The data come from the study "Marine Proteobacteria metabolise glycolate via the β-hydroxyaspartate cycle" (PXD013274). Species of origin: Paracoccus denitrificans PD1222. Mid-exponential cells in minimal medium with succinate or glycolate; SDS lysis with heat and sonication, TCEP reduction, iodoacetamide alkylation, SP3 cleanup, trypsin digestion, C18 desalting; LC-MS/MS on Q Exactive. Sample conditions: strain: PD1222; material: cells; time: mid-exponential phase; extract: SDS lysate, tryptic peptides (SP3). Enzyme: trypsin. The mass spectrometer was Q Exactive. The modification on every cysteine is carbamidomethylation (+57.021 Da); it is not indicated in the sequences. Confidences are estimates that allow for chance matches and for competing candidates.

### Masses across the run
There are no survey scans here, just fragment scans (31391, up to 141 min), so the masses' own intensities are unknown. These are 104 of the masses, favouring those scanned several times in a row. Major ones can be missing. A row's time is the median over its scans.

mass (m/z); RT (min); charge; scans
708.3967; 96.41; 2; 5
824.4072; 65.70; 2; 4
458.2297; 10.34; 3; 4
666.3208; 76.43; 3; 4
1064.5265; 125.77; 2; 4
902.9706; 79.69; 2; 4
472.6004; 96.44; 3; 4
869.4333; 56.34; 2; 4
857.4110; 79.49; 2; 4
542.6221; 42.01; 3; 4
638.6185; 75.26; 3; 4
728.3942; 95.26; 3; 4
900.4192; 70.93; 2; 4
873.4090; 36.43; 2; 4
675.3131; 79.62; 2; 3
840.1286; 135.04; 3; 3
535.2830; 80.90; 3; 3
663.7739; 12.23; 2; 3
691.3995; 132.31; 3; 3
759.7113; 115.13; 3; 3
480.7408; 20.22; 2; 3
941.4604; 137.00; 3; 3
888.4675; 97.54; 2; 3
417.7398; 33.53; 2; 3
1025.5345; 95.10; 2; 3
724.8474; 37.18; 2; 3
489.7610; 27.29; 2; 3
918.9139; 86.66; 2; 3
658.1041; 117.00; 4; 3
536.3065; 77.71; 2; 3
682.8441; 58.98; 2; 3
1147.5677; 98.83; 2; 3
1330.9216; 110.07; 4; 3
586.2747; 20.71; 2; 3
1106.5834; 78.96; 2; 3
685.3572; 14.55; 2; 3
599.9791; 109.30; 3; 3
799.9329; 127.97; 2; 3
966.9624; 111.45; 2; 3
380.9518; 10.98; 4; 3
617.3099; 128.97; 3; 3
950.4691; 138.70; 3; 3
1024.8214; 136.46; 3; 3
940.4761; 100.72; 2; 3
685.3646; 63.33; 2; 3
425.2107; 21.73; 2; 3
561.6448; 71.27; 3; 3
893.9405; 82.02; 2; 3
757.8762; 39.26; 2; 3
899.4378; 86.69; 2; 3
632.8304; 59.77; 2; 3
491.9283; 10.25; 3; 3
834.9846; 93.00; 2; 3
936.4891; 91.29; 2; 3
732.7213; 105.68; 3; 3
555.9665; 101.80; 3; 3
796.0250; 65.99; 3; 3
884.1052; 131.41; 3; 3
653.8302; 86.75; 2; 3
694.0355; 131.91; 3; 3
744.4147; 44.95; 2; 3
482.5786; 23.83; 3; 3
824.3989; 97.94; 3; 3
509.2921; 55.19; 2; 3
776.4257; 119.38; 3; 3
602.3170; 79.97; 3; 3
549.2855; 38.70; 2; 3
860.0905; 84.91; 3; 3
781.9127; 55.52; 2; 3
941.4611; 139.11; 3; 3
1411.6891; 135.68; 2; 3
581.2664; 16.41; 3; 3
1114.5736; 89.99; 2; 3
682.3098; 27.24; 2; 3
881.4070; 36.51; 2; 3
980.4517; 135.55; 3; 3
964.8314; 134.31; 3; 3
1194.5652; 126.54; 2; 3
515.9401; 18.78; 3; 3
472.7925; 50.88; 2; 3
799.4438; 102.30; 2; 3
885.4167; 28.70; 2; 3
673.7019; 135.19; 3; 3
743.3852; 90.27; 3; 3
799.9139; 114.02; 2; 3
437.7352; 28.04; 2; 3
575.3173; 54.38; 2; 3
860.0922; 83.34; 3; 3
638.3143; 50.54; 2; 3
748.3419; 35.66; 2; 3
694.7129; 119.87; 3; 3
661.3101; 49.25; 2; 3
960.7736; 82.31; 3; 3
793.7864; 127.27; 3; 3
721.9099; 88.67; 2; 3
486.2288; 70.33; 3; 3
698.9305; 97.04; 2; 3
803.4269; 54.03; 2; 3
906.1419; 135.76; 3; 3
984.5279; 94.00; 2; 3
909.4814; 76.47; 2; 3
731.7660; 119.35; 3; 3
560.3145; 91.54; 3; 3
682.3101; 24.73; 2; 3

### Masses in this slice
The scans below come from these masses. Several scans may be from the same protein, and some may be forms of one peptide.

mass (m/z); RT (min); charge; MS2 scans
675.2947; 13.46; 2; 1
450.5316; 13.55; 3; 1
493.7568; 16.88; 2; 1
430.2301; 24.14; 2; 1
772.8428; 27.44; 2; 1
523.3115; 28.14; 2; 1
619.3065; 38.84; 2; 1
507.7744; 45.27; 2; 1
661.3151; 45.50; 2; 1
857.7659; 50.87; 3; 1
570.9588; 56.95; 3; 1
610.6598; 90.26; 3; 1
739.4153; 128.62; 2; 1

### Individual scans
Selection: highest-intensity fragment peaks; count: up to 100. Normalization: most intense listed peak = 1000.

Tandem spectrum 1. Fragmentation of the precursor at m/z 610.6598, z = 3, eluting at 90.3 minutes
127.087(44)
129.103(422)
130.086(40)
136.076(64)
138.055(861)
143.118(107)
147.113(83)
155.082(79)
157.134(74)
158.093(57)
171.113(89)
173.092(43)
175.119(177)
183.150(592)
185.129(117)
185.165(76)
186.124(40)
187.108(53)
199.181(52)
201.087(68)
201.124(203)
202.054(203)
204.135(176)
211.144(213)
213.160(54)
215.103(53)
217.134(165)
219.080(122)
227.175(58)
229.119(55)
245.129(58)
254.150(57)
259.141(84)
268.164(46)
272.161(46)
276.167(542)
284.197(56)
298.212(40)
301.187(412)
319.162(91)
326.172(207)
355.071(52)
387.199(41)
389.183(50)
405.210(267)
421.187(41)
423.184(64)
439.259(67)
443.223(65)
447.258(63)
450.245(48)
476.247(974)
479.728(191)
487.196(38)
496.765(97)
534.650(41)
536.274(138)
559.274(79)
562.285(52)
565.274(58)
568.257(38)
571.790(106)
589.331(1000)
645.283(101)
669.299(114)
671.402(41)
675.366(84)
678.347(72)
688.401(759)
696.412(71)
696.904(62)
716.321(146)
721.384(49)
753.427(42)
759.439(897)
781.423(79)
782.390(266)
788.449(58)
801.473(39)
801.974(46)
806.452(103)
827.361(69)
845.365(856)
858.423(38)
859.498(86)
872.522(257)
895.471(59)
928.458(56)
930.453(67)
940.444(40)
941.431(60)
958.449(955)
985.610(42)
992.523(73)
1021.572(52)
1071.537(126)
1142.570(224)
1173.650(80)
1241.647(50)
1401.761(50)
Suggested sequence: KAQDSDAELLAVLAETR
Probability: 99%
Other candidates: -
From: Uncharacterized protein (Pden_0427, A1AZ47)
Assigned peaks: y5+ 589.331, y4+ 476.247, b9+ 958.449, y7+ 759.439, b8+ 845.365, y6+ 688.401, y2+ 276.167, y3+ 405.210, y8+ 872.522, b11+ 1142.570, b9++ 479.728, y1+ 175.119, b7+ 716.321, b10++ 536.274, b10+ 1071.537, int(LA) 185.129, int(AV-CO) 143.118, b11++ 571.790, b6+ 645.283, int(AV) 171.113, y2-NH3+ 259.141, int(VL-CO) 185.165, int(LA-CO) 157.134, b8-H2O+ 827.361, int(AE) 201.087, a9+ 930.453, b4+ 443.223, b8++ 423.184, b9-NH3+ 941.431, int(LL) 227.175, y1-NH3+ 158.093, int(LAV) 284.197, int(VL) 213.160, int(LL-CO) 199.181, b12+ 1241.647, int(AE-CO) 173.092, y9+ 985.610, y3-H2O+ 387.199, b9-H2O+ 940.444, int(LLA) 298.212
Probable second peptide in the scan: DLPILTFCNK (2+, m/z 610.82): y1+ 147.113, b2+ 229.119, b3+ 326.172, y3+ 421.187, b4+ 439.259, y4+ 568.257, y5+ 669.299, y6+ 782.390, y7+ 895.471, y8+ 992.523

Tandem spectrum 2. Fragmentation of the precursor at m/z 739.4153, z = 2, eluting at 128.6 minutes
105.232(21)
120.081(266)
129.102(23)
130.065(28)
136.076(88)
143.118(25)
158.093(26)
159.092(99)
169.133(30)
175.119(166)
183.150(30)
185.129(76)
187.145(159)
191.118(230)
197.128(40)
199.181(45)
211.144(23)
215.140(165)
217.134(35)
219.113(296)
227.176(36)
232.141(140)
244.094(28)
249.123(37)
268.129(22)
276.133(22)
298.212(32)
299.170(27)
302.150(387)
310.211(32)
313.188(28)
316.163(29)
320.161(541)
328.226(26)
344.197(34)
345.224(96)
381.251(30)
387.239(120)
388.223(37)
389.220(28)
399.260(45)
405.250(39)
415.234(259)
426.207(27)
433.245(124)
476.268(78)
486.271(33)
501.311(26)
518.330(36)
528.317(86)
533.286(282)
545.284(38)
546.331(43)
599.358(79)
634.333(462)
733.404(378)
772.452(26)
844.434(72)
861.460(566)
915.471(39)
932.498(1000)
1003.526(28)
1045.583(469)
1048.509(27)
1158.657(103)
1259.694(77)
Suggested sequence: AFTLLAQVTGMLGR
Probability: 99%
Other candidates: -
From: Uncharacterized protein (Pden_0427, A1AZ47)
Assigned peaks: y9+ 932.498, y8+ 861.460, b3+ 320.161, y10+ 1045.583, y6+ 634.333, b3-H2O+ 302.150, y7+ 733.404, b2+ 219.113, y5+ 533.286, immonium F 120.081, b4-H2O+ 415.234, a2+ 191.118, y1+ 175.119, int(TL) 215.140, int(TL-CO) 187.145, y2+ 232.141, b4+ 433.245, y11+ 1158.657, y3+ 345.224, b5-H2O+ 528.317, b6-H2O+ 599.358, y4+ 476.268, int(LA) 185.129, y8-NH3+ 844.434, int(TLLA) 399.260, int(LL-CO) 199.181, b5+ 546.331, int(TL-H2O) 197.128, a4+ 405.250, y9-NH3+ 915.471, int(FT) 249.123, a5+ 518.330, int(LL) 227.176, int(LLA) 298.212, int(TLL-H2O) 310.211, int(LAQ) 313.188, int(AQV) 299.170, int(TLL) 328.226, y1-NH3+ 158.093

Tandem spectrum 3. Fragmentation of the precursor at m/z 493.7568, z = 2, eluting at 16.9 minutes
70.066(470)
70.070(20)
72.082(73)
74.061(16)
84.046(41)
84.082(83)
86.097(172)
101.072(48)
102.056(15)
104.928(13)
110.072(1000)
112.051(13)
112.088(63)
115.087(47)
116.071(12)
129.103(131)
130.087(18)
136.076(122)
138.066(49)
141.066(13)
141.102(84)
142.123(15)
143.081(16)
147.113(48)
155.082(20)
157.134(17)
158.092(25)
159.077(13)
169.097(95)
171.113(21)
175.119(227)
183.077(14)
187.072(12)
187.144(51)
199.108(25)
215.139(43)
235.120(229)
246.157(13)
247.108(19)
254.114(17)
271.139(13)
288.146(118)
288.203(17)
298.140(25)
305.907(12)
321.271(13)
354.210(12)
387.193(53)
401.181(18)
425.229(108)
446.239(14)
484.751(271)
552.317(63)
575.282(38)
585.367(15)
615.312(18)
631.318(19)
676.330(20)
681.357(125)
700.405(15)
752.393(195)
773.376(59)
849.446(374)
Suggested sequence: HPAELTYR
Probability: 99%
Other candidates: -
From: Imidazolonepropionase (hutI, A1AZX8)
Assigned peaks: immonium H 110.072, immonium P 70.066, y7+ 849.446, precursor-H2O++ 484.751, b2+ 235.120, y1+ 175.119, y6+ 752.393, immonium L/I 86.097, y5+ 681.357, immonium Y 136.076, b3-H2O+ 288.146, y7++ 425.229, int(PA) 169.097, int(PA-CO) 141.102, y4+ 552.317, immonium R-NH3 112.088, int(LT-CO) 187.144, int(LT) 215.139, immonium E-H2O 84.046, y1-NH3+ 158.092, int(PAE) 298.140, b6-H2O+ 631.318, immonium T 74.061, immonium E 102.056

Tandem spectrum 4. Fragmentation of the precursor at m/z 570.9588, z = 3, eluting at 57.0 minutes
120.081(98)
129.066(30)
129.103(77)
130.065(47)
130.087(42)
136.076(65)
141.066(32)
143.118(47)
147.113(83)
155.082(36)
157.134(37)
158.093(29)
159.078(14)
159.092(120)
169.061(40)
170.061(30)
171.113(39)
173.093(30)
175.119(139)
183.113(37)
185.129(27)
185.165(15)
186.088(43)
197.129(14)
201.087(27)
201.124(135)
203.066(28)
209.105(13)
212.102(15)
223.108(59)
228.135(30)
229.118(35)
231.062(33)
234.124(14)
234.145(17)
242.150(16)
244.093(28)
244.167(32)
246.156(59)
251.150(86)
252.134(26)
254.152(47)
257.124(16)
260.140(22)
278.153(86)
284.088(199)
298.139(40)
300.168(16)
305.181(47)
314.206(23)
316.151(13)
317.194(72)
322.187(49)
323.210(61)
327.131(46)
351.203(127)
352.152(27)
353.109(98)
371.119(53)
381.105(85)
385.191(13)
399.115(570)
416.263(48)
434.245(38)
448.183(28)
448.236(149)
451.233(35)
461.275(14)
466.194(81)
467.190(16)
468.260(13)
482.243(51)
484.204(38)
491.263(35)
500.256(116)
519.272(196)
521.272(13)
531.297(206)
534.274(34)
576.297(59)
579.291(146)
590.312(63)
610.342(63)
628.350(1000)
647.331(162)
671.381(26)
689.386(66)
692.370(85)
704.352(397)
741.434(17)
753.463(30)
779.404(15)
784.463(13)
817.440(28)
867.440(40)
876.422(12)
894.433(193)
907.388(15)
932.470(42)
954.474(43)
Suggested sequence: LHAEQLSDLGGAAMAAR
Probability: 99%
Other candidates: -
From: Imidazolonepropionase (hutI, A1AZX8)
Assigned peaks: y8+ 704.352, y5+ 519.272, b8+ 894.433, y7+ 647.331, y4+ 448.236, b5+ 579.291, y1+ 175.119, b2+ 251.150, b6+ 692.370, y3+ 317.194, y6+ 590.312, y2+ 246.156, b3+ 322.187, int(GGA) 186.088, y10+ 932.470, int(LSD-H2O) 298.139, b4+ 451.233, int(LGG) 228.135, y1-NH3+ 158.093, y9+ 817.440, y5++ 260.140, int(GGAA) 257.124, y3-NH3+ 300.168, b7+ 779.404, int(LSD) 316.151, b8-H2O+ 876.422

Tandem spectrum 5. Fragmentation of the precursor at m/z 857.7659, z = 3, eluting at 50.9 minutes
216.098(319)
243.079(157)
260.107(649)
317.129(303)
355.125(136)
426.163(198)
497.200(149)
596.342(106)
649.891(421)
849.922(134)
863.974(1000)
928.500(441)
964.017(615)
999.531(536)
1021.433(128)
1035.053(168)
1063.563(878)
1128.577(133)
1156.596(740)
Suggested sequence: MQGEGAAAEPMAEPRPVAPAPAPAVR
Probability: 90%
Other candidates: -
From: Uncharacterized protein (Pden_0427, A1AZ47)
Assigned peaks: y17++ 863.974, y22++ 1063.563, y24++ 1156.596, b2+ 260.107, y19++ 964.017, y20++ 999.531, y18++ 928.500, y13++ 649.891, b3+ 317.129, y21++ 1035.053, b2-NH3+ 243.079

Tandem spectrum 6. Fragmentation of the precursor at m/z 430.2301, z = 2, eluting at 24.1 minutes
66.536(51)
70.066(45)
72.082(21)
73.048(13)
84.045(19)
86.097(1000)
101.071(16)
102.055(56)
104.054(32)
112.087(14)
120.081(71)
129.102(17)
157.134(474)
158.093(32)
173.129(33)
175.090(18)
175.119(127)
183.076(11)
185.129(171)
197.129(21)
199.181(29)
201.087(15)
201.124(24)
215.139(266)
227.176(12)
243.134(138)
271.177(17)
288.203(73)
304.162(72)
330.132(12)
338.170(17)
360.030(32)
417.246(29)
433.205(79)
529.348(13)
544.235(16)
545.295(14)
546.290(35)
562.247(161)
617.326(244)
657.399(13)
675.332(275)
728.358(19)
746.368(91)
Suggested sequence: LEAEELR
Probability: 99%
Other candidates: -
From: Uncharacterized protein (Pden_0427, A1AZ47)
Assigned peaks: immonium L/I 86.097, a2+ 215.139, y5+ 617.326, b2+ 243.134, y1+ 175.119, y6+ 746.368, y2+ 288.203, immonium E 102.055, y4+ 546.290, y1-NH3+ 158.093, y3+ 417.246, y6-H2O+ 728.358, immonium E-H2O 84.045, y2-NH3+ 271.177, int(EA) 201.087, immonium R-NH3 112.087, int(EAE) 330.132, int(EA-H2O) 183.076

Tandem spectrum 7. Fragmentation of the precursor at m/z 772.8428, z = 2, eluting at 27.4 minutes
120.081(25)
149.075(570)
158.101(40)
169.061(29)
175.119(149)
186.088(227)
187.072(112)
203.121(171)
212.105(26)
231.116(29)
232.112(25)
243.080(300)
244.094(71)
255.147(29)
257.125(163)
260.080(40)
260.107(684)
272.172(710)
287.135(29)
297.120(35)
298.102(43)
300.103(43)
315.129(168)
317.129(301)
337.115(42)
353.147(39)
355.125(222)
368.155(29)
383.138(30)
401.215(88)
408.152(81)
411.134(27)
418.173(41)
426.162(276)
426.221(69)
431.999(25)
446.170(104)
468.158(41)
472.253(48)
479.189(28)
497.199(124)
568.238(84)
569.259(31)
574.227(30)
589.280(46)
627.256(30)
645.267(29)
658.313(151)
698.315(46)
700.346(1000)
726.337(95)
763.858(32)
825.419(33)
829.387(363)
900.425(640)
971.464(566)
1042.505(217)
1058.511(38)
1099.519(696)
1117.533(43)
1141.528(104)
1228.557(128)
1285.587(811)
Suggested sequence: MQGEGAAAEPMAEPR
Probability: 99%
Other candidates: -
From: Uncharacterized protein (Pden_0427, A1AZ47)
Assigned peaks: y6+ 700.346, y13+ 1285.587, y2+ 272.172, y11+ 1099.519, b2+ 260.107, y8+ 900.425, y9+ 971.464, y7+ 829.387, b3+ 317.129, b2-NH3+ 243.080, int(QG) 186.088, y10+ 1042.505, int(QGE) 315.129, y1+ 175.119, y12+ 1228.557, int(GE) 187.072, b4+ 446.170, y3+ 401.215, int(GEG) 244.094, y4+ 472.253, y14-H2O++ 698.315, b3-NH3+ 300.103, a4+ 418.173, int(QGE-H2O) 297.120, b6+ 574.227, b7-H2O+ 627.256, y2-NH3+ 255.147, int(GE-H2O) 169.061, b7+ 645.267, a2+ 232.112

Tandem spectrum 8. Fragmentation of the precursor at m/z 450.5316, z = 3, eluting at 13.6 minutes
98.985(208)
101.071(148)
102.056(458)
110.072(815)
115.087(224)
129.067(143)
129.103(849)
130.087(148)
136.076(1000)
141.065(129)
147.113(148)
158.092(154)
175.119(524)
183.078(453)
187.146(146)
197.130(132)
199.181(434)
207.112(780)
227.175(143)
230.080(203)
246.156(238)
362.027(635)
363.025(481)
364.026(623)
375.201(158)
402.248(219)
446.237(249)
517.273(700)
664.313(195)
Suggested sequence: TGTEAEDEAAEAR
Probability: 90%
Other candidates: -
From: Uncharacterized protein (Pden_0427, A1AZ47)
Assigned peaks: y5+ 517.273, y1+ 175.119, immonium E 102.056, y4+ 446.237, y2+ 246.156, y3+ 375.201, y1-NH3+ 158.092, b2-H2O+ 141.065

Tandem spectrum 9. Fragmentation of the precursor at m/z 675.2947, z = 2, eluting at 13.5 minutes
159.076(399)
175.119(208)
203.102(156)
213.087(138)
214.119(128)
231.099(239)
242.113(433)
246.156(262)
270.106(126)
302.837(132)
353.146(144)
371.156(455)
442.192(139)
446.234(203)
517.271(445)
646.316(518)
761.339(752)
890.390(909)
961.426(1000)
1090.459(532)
The same neutral mass as scan 8, in a different charge state and at about the same time. Recurring here: that scan's y1+, y2+, y4+ and y5+.
Suggested sequence: TGTEAEDEAAEAR
Probability: 99%
Other candidates: -
From: Uncharacterized protein (Pden_0427, A1AZ47)
Assigned peaks: y9+ 961.426, y8+ 890.390, y7+ 761.339, y10+ 1090.459, y6+ 646.316, b4-H2O+ 371.156, y5+ 517.271, b3-H2O+ 242.113, b2+ 159.076, y2+ 246.156, int(TE) 231.099, y1+ 175.119, y4+ 446.234, int(TE-CO) 203.102, b5-H2O+ 442.192, int(TE-H2O) 213.087

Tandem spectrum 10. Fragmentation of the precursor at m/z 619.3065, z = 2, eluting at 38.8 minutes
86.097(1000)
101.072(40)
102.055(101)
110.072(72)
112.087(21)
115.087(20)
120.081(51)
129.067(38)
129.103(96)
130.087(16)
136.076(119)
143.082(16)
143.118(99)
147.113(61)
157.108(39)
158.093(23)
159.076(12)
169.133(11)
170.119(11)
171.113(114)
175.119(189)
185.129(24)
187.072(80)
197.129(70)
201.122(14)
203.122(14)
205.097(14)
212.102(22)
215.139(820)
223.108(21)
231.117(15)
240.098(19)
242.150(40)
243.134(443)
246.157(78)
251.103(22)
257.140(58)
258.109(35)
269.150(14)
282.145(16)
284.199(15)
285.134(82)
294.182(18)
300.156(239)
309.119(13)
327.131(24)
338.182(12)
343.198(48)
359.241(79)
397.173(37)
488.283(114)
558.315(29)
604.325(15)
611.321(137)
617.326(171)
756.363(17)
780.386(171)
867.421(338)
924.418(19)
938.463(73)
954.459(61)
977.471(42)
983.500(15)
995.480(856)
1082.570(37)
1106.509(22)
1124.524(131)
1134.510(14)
Suggested sequence: LEGASYEEIAR
Probability: 99%
Other candidates: -
From: Imidazolonepropionase (hutI, A1AZX8)
Assigned peaks: immonium L/I 86.097, y9+ 995.480, a2+ 215.139, b2+ 243.134, y7+ 867.421, b3+ 300.156, y1+ 175.119, y6+ 780.386, y5+ 617.326, y10+ 1124.524, immonium Y 136.076, y4+ 488.283, immonium E 102.055, int(EG) 187.072, y3+ 359.241, y2+ 246.157, y8+ 938.463, y9-H2O+ 977.471, int(GA-CO) 101.072, y1-H2O+ 157.108, int(GA) 129.067, int(EGA) 258.109, int(IA) 185.129, y1-NH3+ 158.093, y10-H2O+ 1106.509, int(SY) 251.103, immonium R-NH3 112.087, int(SY-CO) 223.108, int(EGA-H2O) 240.098, b3-H2O+ 282.145, int(AS) 159.076

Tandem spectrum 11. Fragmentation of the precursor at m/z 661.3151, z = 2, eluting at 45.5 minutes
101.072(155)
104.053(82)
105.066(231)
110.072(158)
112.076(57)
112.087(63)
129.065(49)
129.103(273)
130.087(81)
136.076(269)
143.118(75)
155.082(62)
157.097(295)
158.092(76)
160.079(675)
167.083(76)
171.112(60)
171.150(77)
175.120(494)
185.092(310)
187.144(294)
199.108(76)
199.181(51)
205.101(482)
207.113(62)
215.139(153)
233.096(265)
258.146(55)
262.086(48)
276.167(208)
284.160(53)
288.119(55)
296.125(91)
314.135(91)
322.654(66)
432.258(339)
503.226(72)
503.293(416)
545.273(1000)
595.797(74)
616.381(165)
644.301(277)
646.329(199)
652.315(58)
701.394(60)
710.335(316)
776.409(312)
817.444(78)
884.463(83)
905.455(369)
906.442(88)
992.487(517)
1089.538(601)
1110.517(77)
Suggested sequence: MTPSECLAGVTR
Probability: 99%
Other candidates: -
From: Imidazolonepropionase (hutI, A1AZX8)
Assigned peaks: y10++ 545.273, y10+ 1089.538, y9+ 992.487, y1+ 175.120, a2+ 205.101, y5+ 503.293, y8+ 905.455, y4+ 432.258, y7+ 776.409, int(PS) 185.092, int(GV) 157.097, int(GV-CO) 129.103, b2+ 233.096, y2+ 276.167, y6+ 616.381, int(AG-CO) 101.072, int(PSE-H2O) 296.125, int(PSE) 314.135, immonium M 104.053, int(TP) 199.108, int(PS-H2O) 167.083, y1-NH3+ 158.092, y11++ 595.797, immonium R-NH3 112.087, int(TP-CO) 171.112, precursor-H2O++ 652.315, int(GVT) 258.146, int(AG) 129.065

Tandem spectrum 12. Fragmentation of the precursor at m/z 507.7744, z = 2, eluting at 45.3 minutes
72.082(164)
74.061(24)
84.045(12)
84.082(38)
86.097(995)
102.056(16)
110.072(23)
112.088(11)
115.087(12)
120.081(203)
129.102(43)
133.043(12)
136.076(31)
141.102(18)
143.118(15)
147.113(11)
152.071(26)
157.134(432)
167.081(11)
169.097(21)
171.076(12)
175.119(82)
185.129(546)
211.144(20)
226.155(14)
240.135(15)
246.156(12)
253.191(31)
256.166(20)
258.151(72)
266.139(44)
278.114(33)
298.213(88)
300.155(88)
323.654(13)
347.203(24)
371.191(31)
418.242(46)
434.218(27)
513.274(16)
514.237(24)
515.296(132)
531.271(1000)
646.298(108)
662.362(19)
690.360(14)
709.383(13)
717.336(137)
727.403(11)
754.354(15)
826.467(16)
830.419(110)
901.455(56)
Suggested sequence: LALADPGMAR
Probability: 99%
Other candidates: -
From: Uncharacterized protein (Pden_0427, A1AZ47)
Assigned peaks: y5+ 531.271, immonium L/I 86.097, b2+ 185.129, a2+ 157.134, y7+ 717.336, y8+ 830.419, y6+ 646.298, b3+ 298.213, int(LAD) 300.155, y1+ 175.119, y9+ 901.455, y5++ 266.139, int(ALAD) 371.191, y4+ 434.218, int(ALA) 256.166, y6++ 323.654, y2+ 246.156, immonium R-NH3 112.088

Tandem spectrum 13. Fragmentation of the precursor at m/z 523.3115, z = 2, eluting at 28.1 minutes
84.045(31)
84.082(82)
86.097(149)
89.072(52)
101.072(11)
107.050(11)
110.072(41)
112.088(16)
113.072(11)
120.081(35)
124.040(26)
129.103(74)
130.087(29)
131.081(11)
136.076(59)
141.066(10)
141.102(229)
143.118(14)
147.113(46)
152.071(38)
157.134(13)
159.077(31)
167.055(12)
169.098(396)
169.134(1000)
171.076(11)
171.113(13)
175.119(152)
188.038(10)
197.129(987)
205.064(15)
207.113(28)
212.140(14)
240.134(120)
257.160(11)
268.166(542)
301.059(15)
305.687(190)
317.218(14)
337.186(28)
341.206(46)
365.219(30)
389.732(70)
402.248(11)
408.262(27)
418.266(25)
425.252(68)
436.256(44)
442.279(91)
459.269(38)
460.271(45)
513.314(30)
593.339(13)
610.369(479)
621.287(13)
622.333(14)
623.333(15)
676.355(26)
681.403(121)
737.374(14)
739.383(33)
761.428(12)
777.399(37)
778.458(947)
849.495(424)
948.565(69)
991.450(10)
Suggested sequence: PVAPAPAPAVR
Probability: 99%
Other candidates: -
From: Uncharacterized protein (Pden_0427, A1AZ47)
Assigned peaks: a2+ 169.134, b2+ 197.129, y8+ 778.458, b3+ 268.166, y6+ 610.369, y9+ 849.495, int(AP) 169.098, int(AP-CO) 141.102, y6++ 305.687, y1+ 175.119, y7+ 681.403, int(APA) 240.134, y4+ 442.279, y8++ 389.732, y10+ 948.565, y9++ 425.252, y7++ 341.206, b5+ 436.256, b4+ 365.219, y5+ 513.314, int(APAP) 337.186, a5+ 408.262, immonium R-NH3 112.088, int(VA-CO) 143.118, int(VA) 171.113, y6-NH3+ 593.339, y8-NH3+ 761.428, y5++ 257.160

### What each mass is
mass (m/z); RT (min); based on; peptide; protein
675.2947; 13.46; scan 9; TGTEAEDEAAEAR; Uncharacterized protein (A1AZ47)
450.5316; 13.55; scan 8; TGTEAEDEAAEAR; Uncharacterized protein (A1AZ47)
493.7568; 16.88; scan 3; HPAELTYR; hutI
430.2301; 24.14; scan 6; LEAEELR; Uncharacterized protein (A1AZ47)
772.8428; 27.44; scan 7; MQGEGAAAEPMAEPR; Uncharacterized protein (A1AZ47)
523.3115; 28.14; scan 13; PVAPAPAPAVR; Uncharacterized protein (A1AZ47)
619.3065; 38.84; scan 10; LEGASYEEIAR; hutI
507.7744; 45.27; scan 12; LALADPGMAR; Uncharacterized protein (A1AZ47)
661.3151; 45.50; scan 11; MTPSECLAGVTR; hutI
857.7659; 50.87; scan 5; MQGEGAAAEPMAEPRPVAPAPAPAVR; Uncharacterized protein (A1AZ47)
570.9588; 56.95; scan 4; LHAEQLSDLGGAAMAAR; hutI
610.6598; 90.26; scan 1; KAQDSDAELLAVLAETR; Uncharacterized protein (A1AZ47)
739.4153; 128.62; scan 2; AFTLLAQVTGMLGR; Uncharacterized protein (A1AZ47)

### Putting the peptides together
- Scans 1, 2, 5, 6, 7, 8, 9, 12 and 13: 8 peptides of Uncharacterized protein (Pden_0427, A1AZ47). These scans cover residues 81-87, 93-118, 173-182, 269-285 and 289-315 of its 315 residues.
- Scans 3, 4, 10 and 11: 4 peptides of Imidazolonepropionase (hutI, A1AZX8). These scans cover residues 85-95, 237-253, 337-348 and 377-384 of its 400 residues.